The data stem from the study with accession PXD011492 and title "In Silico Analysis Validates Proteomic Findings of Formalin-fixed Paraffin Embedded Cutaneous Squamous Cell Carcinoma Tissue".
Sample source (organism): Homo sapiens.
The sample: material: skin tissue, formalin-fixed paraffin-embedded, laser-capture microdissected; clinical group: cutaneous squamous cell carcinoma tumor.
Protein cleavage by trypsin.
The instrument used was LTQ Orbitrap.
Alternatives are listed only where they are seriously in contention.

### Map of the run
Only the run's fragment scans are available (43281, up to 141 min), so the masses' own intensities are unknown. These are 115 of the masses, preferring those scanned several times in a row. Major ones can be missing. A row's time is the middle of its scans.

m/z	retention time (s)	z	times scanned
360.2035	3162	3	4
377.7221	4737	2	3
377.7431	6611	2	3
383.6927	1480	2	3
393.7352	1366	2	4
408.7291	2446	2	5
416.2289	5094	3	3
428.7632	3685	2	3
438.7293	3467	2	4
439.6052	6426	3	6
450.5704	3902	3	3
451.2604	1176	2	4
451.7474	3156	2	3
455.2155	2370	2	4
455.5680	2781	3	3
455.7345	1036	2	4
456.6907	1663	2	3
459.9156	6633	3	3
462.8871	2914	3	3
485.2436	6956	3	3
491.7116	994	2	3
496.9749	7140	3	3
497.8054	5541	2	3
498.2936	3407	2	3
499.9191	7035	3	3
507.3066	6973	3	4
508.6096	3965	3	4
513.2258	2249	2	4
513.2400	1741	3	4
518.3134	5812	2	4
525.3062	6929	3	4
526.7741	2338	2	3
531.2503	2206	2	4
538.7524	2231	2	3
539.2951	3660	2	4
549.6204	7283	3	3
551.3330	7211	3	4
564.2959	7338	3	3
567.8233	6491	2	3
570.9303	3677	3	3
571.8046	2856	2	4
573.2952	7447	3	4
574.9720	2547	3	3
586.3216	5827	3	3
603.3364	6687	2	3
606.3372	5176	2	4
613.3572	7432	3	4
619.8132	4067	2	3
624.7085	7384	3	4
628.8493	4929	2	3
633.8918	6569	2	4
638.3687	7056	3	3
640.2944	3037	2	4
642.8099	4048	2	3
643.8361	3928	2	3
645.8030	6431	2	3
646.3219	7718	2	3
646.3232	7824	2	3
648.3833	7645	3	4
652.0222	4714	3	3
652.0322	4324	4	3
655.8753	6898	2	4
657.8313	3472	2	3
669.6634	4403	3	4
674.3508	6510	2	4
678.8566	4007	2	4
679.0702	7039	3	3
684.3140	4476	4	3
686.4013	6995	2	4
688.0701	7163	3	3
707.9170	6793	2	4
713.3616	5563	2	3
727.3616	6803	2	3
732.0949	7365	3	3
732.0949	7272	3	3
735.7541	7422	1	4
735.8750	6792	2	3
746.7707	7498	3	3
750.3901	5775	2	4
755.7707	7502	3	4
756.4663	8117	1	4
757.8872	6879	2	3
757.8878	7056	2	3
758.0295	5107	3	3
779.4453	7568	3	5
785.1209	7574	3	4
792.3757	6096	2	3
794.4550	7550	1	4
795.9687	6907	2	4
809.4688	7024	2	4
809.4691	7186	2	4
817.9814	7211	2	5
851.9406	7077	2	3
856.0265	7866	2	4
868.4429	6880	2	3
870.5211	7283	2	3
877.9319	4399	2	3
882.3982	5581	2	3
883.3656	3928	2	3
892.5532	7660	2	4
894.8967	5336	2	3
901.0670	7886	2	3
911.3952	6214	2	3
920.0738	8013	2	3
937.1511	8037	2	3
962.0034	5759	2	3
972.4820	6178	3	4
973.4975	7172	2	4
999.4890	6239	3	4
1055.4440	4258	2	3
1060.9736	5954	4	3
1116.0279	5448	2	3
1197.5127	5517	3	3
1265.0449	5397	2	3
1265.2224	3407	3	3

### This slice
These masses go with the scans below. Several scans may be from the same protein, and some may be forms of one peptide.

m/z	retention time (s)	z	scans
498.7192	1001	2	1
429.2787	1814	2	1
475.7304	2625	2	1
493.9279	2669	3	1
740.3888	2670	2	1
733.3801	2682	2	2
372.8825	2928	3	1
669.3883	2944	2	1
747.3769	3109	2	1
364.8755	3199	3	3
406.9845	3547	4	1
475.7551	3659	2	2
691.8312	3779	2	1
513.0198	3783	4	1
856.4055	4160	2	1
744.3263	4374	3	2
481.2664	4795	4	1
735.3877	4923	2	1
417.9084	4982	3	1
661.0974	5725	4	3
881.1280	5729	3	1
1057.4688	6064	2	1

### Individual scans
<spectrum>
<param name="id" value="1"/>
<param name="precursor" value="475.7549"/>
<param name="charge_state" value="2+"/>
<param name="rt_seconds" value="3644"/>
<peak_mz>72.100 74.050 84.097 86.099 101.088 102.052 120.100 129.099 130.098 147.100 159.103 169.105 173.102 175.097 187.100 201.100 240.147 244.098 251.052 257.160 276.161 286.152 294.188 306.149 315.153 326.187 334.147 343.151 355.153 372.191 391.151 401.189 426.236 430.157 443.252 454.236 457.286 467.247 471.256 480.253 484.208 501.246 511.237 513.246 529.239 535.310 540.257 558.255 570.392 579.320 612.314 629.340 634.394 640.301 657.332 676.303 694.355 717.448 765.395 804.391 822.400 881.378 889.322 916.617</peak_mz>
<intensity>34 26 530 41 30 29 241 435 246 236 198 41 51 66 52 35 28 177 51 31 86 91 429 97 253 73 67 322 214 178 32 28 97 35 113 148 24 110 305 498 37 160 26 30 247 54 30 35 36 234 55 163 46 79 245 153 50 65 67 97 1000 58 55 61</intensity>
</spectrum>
Proposed sequence: KGADVWFK
Assignment confidence: confident
Source protein: Protein S100-A8 (S100A8, P05109)
Peak assignments:
480.25  y(3)
579.32  y(4)
694.36  y(5)
765.40  y(6)
822.40  y(7)
257.16  b(3)
372.19  b(4)
471.26  b(5)
657.33  b(6)
804.39  b(7)
454.24  b(5)-NH3
640.30  b(6)-NH3
629.34  a(6)
467.25  parent-NH3++

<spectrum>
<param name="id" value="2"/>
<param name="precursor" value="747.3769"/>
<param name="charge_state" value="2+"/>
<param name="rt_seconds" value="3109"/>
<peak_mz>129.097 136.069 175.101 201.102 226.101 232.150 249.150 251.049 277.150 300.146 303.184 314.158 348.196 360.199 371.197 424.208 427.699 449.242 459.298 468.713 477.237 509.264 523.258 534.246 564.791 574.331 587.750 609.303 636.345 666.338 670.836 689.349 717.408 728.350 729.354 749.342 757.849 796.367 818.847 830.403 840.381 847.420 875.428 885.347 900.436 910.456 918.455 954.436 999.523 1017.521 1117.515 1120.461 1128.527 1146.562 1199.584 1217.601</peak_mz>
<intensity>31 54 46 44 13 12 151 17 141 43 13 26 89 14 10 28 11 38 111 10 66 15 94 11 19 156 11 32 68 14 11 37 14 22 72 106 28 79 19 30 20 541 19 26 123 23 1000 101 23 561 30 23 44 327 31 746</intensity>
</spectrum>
Proposed sequence: YLAEVATGDDKK[+27.9949]R
Assignment confidence: tentative
Alternative assignments: YLAEVATGDDK[+27.9949]KR (tentative)
The doubt is over which residue is modified.
Source protein: 14-3-3 protein sigma (SFN, P31947)
Peak assignments under the best match:
459.30  y(3)
689.35  y(5)
847.42  y(7)
424.21  y(7)++
918.46  y(8)
1017.52  y(9)
509.26  y(9)++
1146.56  y(10)
1217.60  y(11)
609.30  y(11)++
277.15  b(2)
900.44  y(8)-H2O
1199.58  y(11)-H2O

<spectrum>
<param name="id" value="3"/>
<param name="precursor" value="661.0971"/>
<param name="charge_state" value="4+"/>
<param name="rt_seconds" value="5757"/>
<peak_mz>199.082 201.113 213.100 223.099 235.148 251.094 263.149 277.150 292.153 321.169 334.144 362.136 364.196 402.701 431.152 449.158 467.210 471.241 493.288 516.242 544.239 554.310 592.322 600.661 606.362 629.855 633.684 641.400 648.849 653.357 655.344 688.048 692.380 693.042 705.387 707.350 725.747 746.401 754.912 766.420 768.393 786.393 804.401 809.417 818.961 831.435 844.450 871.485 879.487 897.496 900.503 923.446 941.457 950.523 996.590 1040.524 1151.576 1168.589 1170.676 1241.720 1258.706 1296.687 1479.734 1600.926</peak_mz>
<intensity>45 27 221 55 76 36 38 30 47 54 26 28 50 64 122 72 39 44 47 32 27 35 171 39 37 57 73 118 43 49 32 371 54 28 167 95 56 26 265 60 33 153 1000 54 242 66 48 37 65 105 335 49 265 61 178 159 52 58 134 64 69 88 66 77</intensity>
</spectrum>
Proposed sequence: ESYSIYVYKVLKQVHPDTGISSK
Assignment confidence: confident
Source protein: Histone H2B type 2-E (H2BC21, Q16778) (or a close relative)
Peak assignments:
321.17  y(3)
592.32  y(6)
707.35  y(7)
804.40  y(8)
402.70  y(8)++
941.46  y(9)
471.24  y(9)++
1040.52  y(10)
1168.59  y(11)
1296.69  y(12)
648.85  y(12)++
705.39  y(13)++
754.91  y(14)++
818.96  y(15)++
900.50  y(16)++
600.66  y(16)+++
633.68  y(17)+++
688.05  y(18)+++
725.75  y(19)+++
786.39  y(8)-H2O
923.45  y(9)-H2O
1151.58  y(11)-NH3
746.40  y(14)-NH3++
362.14  b(3)-H2O
449.16  b(4)-H2O
277.15  IY internal

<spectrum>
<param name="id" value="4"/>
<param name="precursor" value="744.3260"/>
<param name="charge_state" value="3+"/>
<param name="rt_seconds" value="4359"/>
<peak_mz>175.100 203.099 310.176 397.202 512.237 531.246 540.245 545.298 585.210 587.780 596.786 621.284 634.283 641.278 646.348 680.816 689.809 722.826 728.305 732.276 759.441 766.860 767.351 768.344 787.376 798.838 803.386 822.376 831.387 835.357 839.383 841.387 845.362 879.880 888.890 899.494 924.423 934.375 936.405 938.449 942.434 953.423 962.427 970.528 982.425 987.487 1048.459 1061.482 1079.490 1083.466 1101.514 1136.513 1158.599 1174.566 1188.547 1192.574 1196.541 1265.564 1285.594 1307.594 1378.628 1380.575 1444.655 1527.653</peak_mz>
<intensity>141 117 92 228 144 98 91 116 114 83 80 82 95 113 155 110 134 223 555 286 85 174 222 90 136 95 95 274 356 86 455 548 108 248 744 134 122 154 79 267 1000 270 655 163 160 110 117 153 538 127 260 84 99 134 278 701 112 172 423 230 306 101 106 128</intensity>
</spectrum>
Proposed sequence: TTFDE[+57.0215]AMADLHTLSEDSYK
Assignment confidence: doubtful
Alternative assignments: TTFD[+57.0215]EAMADLHTLSEDSYK (doubtful); [+57.0215]-TTFDEAMADLHTLSEDSYK (doubtful); TTFDEAM[+57.0215]ADLHTLSEDSYK (doubtful)
The doubt is over which residue is modified.
Source protein: 14-3-3 protein sigma (SFN, P31947), if the peptide is right
Peak assignments under the best match:
310.18  y(2)
397.20  y(3)
512.24  y(4)
641.28  y(5)
728.31  y(6)
841.39  y(7)
942.43  y(8)
1079.49  y(9)
540.25  y(9)++
1192.57  y(10)
596.79  y(10)++
1307.59  y(11)
1378.63  y(12)
689.81  y(12)++
203.10  b(2)
924.42  y(8)-H2O
1061.48  y(9)-H2O
531.25  y(9)-H2O++
1174.57  y(10)-H2O
587.78  y(10)-H2O++
680.82  y(12)-H2O++

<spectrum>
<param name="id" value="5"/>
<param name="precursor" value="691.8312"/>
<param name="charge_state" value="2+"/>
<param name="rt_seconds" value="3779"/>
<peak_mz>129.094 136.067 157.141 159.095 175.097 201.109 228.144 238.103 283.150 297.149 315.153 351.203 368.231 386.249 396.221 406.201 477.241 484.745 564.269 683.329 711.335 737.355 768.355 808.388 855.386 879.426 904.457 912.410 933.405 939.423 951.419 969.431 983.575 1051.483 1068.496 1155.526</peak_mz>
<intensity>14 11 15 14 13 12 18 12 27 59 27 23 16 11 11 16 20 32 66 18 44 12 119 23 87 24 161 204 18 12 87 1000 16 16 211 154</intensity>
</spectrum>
Proposed sequence: not identified

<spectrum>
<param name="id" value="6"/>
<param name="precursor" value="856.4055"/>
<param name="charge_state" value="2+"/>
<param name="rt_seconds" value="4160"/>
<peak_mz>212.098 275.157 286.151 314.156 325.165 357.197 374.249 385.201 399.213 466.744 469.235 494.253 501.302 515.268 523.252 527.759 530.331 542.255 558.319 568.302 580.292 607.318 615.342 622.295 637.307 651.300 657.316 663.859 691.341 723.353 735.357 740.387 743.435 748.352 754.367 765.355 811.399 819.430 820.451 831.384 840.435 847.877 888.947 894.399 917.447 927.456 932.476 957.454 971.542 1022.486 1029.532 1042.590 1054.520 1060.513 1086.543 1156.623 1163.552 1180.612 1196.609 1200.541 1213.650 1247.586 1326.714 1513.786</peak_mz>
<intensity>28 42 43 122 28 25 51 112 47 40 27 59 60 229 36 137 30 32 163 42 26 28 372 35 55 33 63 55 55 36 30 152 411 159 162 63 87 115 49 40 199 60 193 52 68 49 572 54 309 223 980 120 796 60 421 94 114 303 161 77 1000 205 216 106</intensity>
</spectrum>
Proposed sequence: no peptide assigned

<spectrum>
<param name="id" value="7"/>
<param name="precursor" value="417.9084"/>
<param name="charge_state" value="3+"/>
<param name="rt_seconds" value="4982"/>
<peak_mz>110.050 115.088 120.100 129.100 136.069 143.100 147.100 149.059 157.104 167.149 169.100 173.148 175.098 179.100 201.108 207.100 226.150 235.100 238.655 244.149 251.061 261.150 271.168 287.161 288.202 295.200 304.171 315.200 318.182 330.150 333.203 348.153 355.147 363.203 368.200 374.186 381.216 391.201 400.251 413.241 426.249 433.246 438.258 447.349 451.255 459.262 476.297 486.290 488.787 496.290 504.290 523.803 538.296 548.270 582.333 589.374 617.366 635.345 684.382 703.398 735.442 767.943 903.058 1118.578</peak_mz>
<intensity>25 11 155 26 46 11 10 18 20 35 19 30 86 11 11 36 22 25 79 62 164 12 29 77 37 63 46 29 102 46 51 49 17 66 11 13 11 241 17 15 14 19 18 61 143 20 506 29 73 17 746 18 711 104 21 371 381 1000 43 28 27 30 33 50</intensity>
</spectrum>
Proposed sequence: FRSLIPSYIR
Assignment confidence: confident
Source protein: Ras-related protein Rab-6A (RAB6A, P20340) (or a close relative)
Peak assignments:
288.20  y(2)
451.26  y(3)
538.30  y(4)
635.35  y(5)
318.18  y(5)++
304.17  b(2)
391.20  b(3)
504.29  b(4)
617.37  b(5)
374.19  b(3)-NH3
486.29  b(4)-H2O
476.30  a(4)
589.37  a(5)
348.15  PSY internal

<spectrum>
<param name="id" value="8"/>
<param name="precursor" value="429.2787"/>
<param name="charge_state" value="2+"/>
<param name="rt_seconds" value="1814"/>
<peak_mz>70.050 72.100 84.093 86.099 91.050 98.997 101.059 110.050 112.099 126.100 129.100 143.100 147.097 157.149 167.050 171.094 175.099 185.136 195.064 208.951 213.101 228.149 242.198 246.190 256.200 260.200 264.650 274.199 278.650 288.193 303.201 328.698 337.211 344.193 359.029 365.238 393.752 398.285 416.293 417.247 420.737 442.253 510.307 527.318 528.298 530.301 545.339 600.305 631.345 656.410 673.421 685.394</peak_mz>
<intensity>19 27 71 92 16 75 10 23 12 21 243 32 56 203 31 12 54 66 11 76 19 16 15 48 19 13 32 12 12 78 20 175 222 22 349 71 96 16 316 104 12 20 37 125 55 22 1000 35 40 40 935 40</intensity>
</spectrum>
Proposed sequence: ALKEIRK
Assignment confidence: tentative
Peak assignments:
416.29  y(3)
545.34  y(4)
129.10  y(1)-H2O
398.29  y(3)-H2O
656.41  y(5)-NH3

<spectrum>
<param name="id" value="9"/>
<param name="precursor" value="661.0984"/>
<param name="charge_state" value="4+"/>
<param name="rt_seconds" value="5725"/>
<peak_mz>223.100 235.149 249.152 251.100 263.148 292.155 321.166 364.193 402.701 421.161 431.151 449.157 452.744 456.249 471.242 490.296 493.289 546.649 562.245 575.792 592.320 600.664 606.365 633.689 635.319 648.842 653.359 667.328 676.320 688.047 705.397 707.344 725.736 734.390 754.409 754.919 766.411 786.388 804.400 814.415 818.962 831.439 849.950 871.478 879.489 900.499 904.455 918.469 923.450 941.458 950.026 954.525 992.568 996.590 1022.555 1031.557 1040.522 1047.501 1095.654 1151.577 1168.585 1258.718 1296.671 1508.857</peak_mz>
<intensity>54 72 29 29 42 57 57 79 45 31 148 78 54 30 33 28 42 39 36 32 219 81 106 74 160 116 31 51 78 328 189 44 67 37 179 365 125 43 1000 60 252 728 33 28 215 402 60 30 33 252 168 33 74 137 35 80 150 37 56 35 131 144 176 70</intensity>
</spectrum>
The same precursor as scan 3. Shared peaks include that scan's y(12)++, y(14)++, y(15)++, y(16)++, y(16)+++, y(17)+++, y(18)+++ and y(19)+++.
Proposed sequence: ESYSIYVYKVLKQVHPDTGISSK
Assignment confidence: confident
Source protein: Histone H2B type 2-E (H2BC21, Q16778) (or a close relative)
Peak assignments:
592.32  y(6)
707.34  y(7)
804.40  y(8)
402.70  y(8)++
941.46  y(9)
471.24  y(9)++
1040.52  y(10)
1168.59  y(11)
1296.67  y(12)
648.84  y(12)++
754.92  y(14)++
818.96  y(15)++
900.50  y(16)++
600.66  y(16)+++
950.03  y(17)++
633.69  y(17)+++
1031.56  y(18)++
688.05  y(18)+++
725.74  y(19)+++
786.39  y(8)-H2O
923.45  y(9)-H2O
1151.58  y(11)-NH3
575.79  y(11)-H2O++
1022.56  y(18)-H2O++
449.16  b(4)-H2O
562.25  b(5)-H2O
251.10  SY internal
490.30  VYKV internal

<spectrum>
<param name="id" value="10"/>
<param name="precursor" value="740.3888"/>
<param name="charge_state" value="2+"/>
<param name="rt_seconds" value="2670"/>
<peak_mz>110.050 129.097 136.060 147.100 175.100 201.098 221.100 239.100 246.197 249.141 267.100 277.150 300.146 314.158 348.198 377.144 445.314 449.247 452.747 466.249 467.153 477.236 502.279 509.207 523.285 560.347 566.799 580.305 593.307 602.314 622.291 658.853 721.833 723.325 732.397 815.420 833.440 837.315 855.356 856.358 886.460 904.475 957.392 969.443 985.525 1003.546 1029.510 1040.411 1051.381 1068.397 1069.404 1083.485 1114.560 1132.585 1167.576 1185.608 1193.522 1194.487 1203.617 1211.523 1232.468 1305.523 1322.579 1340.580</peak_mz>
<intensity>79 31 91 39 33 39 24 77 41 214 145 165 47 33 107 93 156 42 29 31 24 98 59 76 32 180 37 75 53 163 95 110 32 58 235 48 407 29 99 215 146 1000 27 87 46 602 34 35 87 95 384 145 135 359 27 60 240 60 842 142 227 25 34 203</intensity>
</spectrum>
Proposed sequence: none found

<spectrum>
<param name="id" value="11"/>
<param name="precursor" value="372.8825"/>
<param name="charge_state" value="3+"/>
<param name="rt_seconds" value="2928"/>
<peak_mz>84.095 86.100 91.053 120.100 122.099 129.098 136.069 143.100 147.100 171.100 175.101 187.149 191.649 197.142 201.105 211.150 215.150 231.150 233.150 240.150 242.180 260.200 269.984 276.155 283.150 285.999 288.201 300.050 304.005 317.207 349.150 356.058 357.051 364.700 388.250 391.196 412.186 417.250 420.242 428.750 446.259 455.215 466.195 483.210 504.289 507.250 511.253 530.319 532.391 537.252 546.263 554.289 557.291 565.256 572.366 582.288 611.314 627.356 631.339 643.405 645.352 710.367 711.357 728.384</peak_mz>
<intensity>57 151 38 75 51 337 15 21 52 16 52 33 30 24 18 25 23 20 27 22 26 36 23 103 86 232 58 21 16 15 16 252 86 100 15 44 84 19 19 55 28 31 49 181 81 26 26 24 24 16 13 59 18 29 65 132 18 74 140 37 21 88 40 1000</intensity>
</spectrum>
Proposed sequence: unassigned

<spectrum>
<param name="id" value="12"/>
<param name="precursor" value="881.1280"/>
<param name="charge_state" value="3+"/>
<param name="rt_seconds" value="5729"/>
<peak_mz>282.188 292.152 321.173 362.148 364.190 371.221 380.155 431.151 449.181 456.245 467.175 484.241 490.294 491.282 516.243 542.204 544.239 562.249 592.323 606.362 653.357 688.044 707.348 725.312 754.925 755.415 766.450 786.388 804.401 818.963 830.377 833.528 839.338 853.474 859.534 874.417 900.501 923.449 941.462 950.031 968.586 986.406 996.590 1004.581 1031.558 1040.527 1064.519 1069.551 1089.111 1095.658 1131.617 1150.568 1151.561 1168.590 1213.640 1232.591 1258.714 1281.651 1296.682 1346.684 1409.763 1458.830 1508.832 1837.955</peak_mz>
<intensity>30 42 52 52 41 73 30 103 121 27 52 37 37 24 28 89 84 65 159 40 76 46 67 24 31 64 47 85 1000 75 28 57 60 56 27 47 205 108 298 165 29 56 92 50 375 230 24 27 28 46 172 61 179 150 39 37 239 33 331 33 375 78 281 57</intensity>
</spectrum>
The same neutral mass as scan 9, at another charge and at about the same time. The peaks in common include scan 9's y(10), y(11), y(12), y(14)++, y(15)++, y(16)++, y(17)++ and y(18)++.
Proposed sequence: ESYSIYVYKVLKQVHPDTGISSK
Assignment confidence: confident
Source protein: Histone H2B type 2-E (H2BC21, Q16778) (or a close relative)
Peak assignments:
321.17  y(3)
491.28  y(5)
592.32  y(6)
707.35  y(7)
804.40  y(8)
941.46  y(9)
1040.53  y(10)
1168.59  y(11)
1296.68  y(12)
1409.76  y(13)
1508.83  y(14)
754.93  y(14)++
818.96  y(15)++
900.50  y(16)++
950.03  y(17)++
1031.56  y(18)++
1131.62  y(20)++
467.18  b(4)
1232.59  b(10)
1837.96  b(15)
786.39  y(8)-H2O
923.45  y(9)-H2O
1150.57  y(11)-H2O
1151.56  y(11)-NH3
562.25  b(5)-H2O
725.31  b(6)-H2O
490.29  VYKV internal

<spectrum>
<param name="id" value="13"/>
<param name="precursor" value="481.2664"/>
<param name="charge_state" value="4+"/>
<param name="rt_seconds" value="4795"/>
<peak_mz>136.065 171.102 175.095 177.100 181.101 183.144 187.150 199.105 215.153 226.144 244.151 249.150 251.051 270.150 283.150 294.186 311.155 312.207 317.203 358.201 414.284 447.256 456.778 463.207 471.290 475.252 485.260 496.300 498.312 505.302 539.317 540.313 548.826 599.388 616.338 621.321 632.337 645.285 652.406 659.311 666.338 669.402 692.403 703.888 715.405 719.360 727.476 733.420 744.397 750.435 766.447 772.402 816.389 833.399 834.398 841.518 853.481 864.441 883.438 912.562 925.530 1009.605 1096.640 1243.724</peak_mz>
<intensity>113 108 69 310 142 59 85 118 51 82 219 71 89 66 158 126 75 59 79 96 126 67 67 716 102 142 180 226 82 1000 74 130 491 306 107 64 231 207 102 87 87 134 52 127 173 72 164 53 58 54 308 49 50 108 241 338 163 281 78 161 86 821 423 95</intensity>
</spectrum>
Proposed sequence: GFPTIYFSPANKKLNPK
Assignment confidence: confident
Source protein: Protein disulfide-isomerase A3 (PDIA3, P30101)
Peak assignments:
358.20  y(3)
471.29  y(4)
599.39  y(5)
727.48  y(6)
841.52  y(7)
912.56  y(8)
456.78  y(8)++
1009.61  y(9)
505.30  y(9)++
1096.64  y(10)
548.83  y(10)++
1243.72  y(11)
703.89  y(12)++
540.31  y(10)-NH3++
177.10  a(2)
199.11  PT internal
475.25  PTIY internal
652.41  PANKKL internal

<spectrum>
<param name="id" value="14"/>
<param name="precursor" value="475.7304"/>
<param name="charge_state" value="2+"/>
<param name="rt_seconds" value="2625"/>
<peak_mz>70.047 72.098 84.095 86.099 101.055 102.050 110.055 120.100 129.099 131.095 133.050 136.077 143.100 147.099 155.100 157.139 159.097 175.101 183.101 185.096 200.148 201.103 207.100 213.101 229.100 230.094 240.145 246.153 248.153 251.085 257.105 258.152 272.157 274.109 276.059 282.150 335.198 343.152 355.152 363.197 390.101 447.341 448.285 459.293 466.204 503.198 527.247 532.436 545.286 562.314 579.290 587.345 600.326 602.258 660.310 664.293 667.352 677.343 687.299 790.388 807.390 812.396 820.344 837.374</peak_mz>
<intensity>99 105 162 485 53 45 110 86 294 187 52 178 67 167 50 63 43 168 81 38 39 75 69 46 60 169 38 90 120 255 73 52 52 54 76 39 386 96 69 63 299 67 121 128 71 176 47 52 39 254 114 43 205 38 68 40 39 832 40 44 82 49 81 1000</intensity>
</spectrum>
Proposed sequence: LC[+57.0215]DNLSTK
Assignment confidence: confident
Source protein: Vitamin D-binding protein (GC, P02774)
Peak assignments:
335.20  y(3)
448.29  y(4)
562.31  y(5)
677.34  y(6)
837.37  y(7)
503.20  b(4)
545.29  y(5)-NH3
660.31  y(6)-NH3
820.34  y(7)-NH3

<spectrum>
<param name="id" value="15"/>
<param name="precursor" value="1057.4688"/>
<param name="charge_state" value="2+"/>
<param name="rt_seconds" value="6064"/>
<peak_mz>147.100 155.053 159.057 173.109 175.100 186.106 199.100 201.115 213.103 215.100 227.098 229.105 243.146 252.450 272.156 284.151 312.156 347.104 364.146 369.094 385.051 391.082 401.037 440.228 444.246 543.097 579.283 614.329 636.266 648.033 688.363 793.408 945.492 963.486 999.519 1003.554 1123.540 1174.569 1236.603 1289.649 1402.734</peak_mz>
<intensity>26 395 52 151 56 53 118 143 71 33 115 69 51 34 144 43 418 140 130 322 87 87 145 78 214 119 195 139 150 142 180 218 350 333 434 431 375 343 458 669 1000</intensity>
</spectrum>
Proposed sequence: none found

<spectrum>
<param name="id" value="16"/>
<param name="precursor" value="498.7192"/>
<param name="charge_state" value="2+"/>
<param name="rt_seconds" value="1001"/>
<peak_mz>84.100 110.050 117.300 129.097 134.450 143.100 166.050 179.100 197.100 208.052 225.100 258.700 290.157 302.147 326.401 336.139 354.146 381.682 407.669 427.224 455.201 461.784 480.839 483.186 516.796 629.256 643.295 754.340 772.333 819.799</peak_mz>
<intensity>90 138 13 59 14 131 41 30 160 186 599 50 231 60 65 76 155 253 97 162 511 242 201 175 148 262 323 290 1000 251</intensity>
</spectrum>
Proposed sequence: SHEESHK[+14.0157]E
Assignment confidence: leaning
Alternative assignments: SHEESHKE[+14.0157] (doubtful)
The doubt is over which residue is modified.
Source protein: Protein S100-A8 (S100A8, P05109)
Peak assignments under the best match:
427.22  y(3)
643.30  y(5)
772.33  y(6)
455.20  y(7)++
225.10  b(2)
354.15  b(3)
483.19  b(4)
754.34  y(6)-H2O
197.10  a(2)

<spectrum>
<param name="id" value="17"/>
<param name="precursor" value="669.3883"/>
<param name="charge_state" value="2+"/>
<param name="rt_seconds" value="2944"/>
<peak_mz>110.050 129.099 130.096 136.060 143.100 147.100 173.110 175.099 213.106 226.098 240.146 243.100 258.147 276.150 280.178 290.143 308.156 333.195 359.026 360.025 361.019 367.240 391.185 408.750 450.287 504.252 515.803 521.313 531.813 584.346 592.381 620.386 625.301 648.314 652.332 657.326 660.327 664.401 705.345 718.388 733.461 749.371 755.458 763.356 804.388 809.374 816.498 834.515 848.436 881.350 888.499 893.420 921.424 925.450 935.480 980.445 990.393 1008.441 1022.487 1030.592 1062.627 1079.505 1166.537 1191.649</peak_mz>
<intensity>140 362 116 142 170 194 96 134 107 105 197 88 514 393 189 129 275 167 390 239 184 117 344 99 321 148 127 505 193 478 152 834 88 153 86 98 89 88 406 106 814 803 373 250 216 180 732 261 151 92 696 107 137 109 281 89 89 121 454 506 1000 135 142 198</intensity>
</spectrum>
Proposed sequence: AVHK[+14.0157]AVLTIDEK
Assignment confidence: fairly confident
Source protein: Alpha-1-antitrypsin (SERPINA1, P01009)
Peak assignments:
276.15  y(2)
391.19  y(3)
718.39  y(6)
888.50  y(8)
515.80  y(9)++
584.35  y(10)++
450.29  b(4)
521.31  b(5)
620.39  b(6)
733.46  b(7)
367.24  b(7)++
834.52  b(8)
1062.63  b(10)
531.81  b(10)++
258.15  y(2)-H2O
816.50  b(8)-H2O
280.18  a(3)

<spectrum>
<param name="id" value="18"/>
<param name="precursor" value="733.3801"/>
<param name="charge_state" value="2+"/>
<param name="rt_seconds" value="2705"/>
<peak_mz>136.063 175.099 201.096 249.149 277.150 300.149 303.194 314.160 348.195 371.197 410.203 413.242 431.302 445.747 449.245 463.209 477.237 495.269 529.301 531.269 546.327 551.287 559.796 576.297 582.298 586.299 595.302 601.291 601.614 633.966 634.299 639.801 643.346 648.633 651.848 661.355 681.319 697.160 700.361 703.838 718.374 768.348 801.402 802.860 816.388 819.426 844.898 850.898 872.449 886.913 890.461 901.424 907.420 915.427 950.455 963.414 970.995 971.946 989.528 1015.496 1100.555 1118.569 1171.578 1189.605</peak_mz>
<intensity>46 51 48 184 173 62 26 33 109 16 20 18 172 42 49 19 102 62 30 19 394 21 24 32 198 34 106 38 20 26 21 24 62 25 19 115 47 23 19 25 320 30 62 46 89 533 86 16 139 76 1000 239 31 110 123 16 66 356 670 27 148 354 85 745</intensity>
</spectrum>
Proposed sequence: YLAEVATGDDKKR
Assignment confidence: confident
Source protein: 14-3-3 protein sigma (SFN, P31947)
Peak assignments:
431.30  y(3)
546.33  y(4)
661.36  y(5)
718.37  y(6)
819.43  y(7)
890.46  y(8)
989.53  y(9)
495.27  y(9)++
1118.57  y(10)
559.80  y(10)++
1189.61  y(11)
595.30  y(11)++
651.85  y(12)++
277.15  b(2)
477.24  b(4)
576.30  b(5)
529.30  y(4)-NH3
643.35  y(5)-H2O
700.36  y(6)-H2O
801.40  y(7)-H2O
872.45  y(8)-H2O
1100.56  y(10)-H2O
1171.58  y(11)-H2O
586.30  y(11)-H2O++

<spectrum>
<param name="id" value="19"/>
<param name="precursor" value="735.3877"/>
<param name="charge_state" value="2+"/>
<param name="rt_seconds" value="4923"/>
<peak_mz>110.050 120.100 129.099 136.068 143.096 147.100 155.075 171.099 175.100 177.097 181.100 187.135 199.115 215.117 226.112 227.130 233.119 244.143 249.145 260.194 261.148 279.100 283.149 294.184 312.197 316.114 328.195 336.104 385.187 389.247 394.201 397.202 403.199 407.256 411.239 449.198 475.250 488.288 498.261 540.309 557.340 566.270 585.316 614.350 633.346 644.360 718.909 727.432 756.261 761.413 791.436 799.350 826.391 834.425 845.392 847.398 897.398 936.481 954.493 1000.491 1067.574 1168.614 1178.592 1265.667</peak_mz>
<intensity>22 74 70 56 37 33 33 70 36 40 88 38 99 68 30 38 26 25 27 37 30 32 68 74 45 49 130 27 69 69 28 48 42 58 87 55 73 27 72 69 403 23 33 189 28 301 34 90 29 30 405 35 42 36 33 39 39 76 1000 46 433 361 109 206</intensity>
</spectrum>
Relative to scan 13, the neutral mass is about 452.28 Da lighter. Shifted by that mass: that scan's y(7) to 389.25 (y(3) here), y(9) to 557.34 (y(5) here), y(10) to 644.36 (y(6) here), y(11) to 791.44 (y(7) here).
Proposed sequence: GFPTIYFSPANKK
Assignment confidence: confident
Source protein: Protein disulfide-isomerase A3 (PDIA3, P30101)
Peak assignments:
389.25  y(3)
557.34  y(5)
644.36  y(6)
791.44  y(7)
954.49  y(8)
1067.57  y(9)
1168.61  y(10)
1265.67  y(11)
633.35  y(11)++
403.20  b(4)
826.39  b(7)
540.31  y(5)-NH3
936.48  y(8)-H2O
385.19  b(4)-H2O
498.26  b(5)-H2O
177.10  a(2)
475.25  PTIY internal

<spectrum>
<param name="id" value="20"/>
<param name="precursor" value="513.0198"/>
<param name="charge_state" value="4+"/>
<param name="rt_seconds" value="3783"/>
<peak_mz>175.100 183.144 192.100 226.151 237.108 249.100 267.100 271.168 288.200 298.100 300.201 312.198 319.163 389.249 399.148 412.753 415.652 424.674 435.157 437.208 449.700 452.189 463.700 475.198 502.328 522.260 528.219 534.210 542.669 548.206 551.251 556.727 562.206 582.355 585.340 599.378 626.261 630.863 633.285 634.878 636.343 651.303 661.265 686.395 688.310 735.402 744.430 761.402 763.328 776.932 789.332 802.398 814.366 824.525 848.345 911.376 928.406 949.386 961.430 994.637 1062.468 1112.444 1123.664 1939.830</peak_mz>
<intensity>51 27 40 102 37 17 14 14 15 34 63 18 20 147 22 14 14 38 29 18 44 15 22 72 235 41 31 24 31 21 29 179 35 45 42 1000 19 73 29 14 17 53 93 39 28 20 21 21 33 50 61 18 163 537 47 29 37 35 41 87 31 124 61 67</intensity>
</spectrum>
Proposed sequence: YTC[+57.0215]HVQHEGLPKPLTLR
Assignment confidence: confident
Source protein: HLA class I histocompatibility antigen, A alpha chain (HLA-A, P04439) (or a close relative)
Peak assignments:
288.20  y(2)
389.25  y(3)
502.33  y(4)
599.38  y(5)
300.20  y(5)++
824.53  y(7)
994.64  y(9)
1123.66  y(10)
630.86  y(11)++
744.43  y(13)++
562.21  b(4)
661.27  b(5)
789.33  b(6)
463.70  b(7)++
528.22  b(8)++
1112.44  b(9)
556.73  b(9)++
582.36  y(5)-NH3
686.40  y(12)-NH3++
548.21  b(9)-NH3++
534.21  a(4)
226.15  PK internal
437.21  HEGL internal

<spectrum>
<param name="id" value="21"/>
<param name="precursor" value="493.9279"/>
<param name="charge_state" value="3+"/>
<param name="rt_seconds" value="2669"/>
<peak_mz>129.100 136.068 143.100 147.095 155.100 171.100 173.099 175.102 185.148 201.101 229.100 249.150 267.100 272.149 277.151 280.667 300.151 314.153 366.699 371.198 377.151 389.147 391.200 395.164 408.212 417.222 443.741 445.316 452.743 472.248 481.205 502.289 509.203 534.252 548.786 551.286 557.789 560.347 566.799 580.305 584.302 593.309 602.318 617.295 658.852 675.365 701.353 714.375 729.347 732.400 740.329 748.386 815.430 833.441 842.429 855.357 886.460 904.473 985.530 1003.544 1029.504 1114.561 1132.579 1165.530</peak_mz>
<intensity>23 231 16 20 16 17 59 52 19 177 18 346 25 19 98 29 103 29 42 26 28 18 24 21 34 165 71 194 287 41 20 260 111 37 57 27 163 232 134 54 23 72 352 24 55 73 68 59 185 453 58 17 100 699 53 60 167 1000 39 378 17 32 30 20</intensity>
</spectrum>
Proposed sequence: YLAEVATGDDKK[+14.0157]R
Assignment confidence: tentative
Alternative assignments: YLAEVATGDDK[+14.0157]KR (tentative)
The doubt is over which residue is modified.
Source protein: 14-3-3 protein sigma (SFN, P31947)
Peak assignments under the best match:
445.32  y(3)
560.35  y(4)
675.37  y(5)
732.40  y(6)
366.70  y(6)++
833.44  y(7)
417.22  y(7)++
904.47  y(8)
452.74  y(8)++
1003.54  y(9)
502.29  y(9)++
1132.58  y(10)
566.80  y(10)++
602.32  y(11)++
658.85  y(12)++
277.15  b(2)
748.39  b(7)
714.38  y(6)-H2O
815.43  y(7)-H2O
408.21  y(7)-H2O++
886.46  y(8)-H2O
443.74  y(8)-H2O++
985.53  y(9)-H2O
1114.56  y(10)-H2O
557.79  y(10)-H2O++
593.31  y(11)-H2O++
300.15  AEV internal

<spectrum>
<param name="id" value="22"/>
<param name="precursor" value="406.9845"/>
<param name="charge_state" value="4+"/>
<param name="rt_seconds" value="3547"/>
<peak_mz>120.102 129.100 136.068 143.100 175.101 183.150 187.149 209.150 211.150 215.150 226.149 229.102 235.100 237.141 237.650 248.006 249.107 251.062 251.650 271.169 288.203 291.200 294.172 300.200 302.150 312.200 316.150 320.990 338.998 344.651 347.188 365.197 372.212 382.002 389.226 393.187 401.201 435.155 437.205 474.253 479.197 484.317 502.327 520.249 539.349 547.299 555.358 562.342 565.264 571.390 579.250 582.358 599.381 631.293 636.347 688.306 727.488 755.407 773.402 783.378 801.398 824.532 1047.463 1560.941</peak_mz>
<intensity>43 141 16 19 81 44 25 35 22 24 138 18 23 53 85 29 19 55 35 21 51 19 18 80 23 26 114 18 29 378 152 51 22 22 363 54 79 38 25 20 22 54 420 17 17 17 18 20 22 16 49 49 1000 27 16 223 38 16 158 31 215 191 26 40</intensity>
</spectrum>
Compared with scan 20, the neutral mass is about 424.14 Da lighter. Recurring here: that scan's y(2), y(4), y(5), y(5)++ and y(7). Moved by the same mass, divided by the ion's charge: that scan's b(6) to 365.20 (b(3) here), b(8)++ to 316.15 (b(5)++ here), b(9) to 688.31 (b(6) here).
Proposed sequence: HVQHEGLPKPLTLR
Assignment confidence: confident
Source protein: HLA class I histocompatibility antigen, A alpha chain (HLA-A, P04439) (or a close relative)
Peak assignments:
288.20  y(2)
502.33  y(4)
599.38  y(5)
300.20  y(5)++
727.49  y(6)
824.53  y(7)
562.34  y(10)++
365.20  b(3)
631.29  b(5)
316.15  b(5)++
688.31  b(6)
801.40  b(7)
401.20  b(7)++
484.32  y(4)-H2O
582.36  y(5)-NH3
347.19  b(3)-H2O
783.38  b(7)-H2O
773.40  a(7)

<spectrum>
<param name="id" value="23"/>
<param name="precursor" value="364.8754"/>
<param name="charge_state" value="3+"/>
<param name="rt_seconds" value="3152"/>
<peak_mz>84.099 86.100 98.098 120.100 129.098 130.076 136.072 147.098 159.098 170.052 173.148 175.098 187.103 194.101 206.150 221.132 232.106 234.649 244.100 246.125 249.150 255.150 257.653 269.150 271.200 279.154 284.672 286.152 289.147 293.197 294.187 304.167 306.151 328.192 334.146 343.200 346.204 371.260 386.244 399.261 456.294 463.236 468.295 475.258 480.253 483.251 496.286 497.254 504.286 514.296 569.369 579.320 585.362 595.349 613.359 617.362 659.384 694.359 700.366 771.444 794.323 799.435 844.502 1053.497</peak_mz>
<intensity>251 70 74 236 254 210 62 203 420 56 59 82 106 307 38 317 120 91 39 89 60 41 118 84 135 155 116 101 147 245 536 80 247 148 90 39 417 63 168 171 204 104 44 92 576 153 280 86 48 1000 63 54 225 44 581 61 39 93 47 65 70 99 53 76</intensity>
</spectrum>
Against scan 1, this peptide measures about 142.11 Da heavier. Shared peaks include scan 1's y(3), y(4) and y(5). Moved by the same mass: scan 1's b(3) to 399.26 (b(4) here), b(4) to 514.30 (b(5) here), b(5) to 613.36 (b(6) here), b(6) to 799.44 (b(7) here).
Proposed sequence: KK[+14.0157]GADVWFK
Assignment confidence: tentative
Alternative assignments: K[+14.0157]KGADVWFK (doubtful)
The doubt is over which residue is modified.
Source protein: Protein S100-A8 (S100A8, P05109), if the peptide is right
Peak assignments under the best match:
294.19  y(2)
480.25  y(3)
579.32  y(4)
694.36  y(5)
399.26  b(4)
514.30  b(5)
257.65  b(5)++
613.36  b(6)
799.44  b(7)
463.24  y(3)-NH3
496.29  b(5)-H2O
595.35  b(6)-H2O
585.36  a(6)
771.44  a(7)

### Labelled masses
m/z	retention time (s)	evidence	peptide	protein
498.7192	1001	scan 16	SHEESHK[+14.0157]E (site uncertain)	S100A8
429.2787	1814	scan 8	ALKEIRK (uncertain)	-
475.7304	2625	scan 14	LC[+57.0215]DNLSTK	GC
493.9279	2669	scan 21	YLAEVATGDDKK[+14.0157]R (site uncertain)	SFN
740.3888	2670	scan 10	unassigned	-
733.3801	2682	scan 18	YLAEVATGDDKKR	SFN
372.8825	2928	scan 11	unassigned	-
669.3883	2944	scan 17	AVHK[+14.0157]AVLTIDEK	SERPINA1
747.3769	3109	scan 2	YLAEVATGDDKK[+27.9949]R (site uncertain)	SFN
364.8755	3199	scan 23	KK[+14.0157]GADVWFK (uncertain)	S100A8, if the peptide is right
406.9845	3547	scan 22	HVQHEGLPKPLTLR	HLA-A (or a close relative)
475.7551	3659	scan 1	KGADVWFK	S100A8
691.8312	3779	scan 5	unassigned	-
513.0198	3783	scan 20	YTC[+57.0215]HVQHEGLPKPLTLR	HLA-A (or a close relative)
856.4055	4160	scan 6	unassigned	-
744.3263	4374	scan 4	TTFDE[+57.0215]AMADLHTLSEDSYK (only a guess)	SFN, if the peptide is right
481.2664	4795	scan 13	GFPTIYFSPANKKLNPK	PDIA3
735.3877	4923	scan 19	GFPTIYFSPANKK	PDIA3
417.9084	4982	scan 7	FRSLIPSYIR	RAB6A (or a close relative)
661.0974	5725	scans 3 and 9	ESYSIYVYKVLKQVHPDTGISSK	H2BC21 (or a close relative)
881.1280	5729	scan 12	ESYSIYVYKVLKQVHPDTGISSK	H2BC21 (or a close relative)
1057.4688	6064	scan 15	unassigned	-

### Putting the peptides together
- Scans 1 and 16: 2 peptides of Protein S100-A8 (S100A8, P05109). These scans cover residues 49-56 and 86-93 of its 93 residues. Scan 23 may belong here too.
- Scans 13 and 19: 2 peptides of Protein disulfide-isomerase A3 (PDIA3, P30101). These scans cover residues 449-465 of its 505 residues.
- Scans 20 and 22: 2 peptides of HLA class I histocompatibility antigen, A alpha chain (HLA-A, P04439). These scans cover residues 281-297 of its 365 residues. Each could also come from a close relative.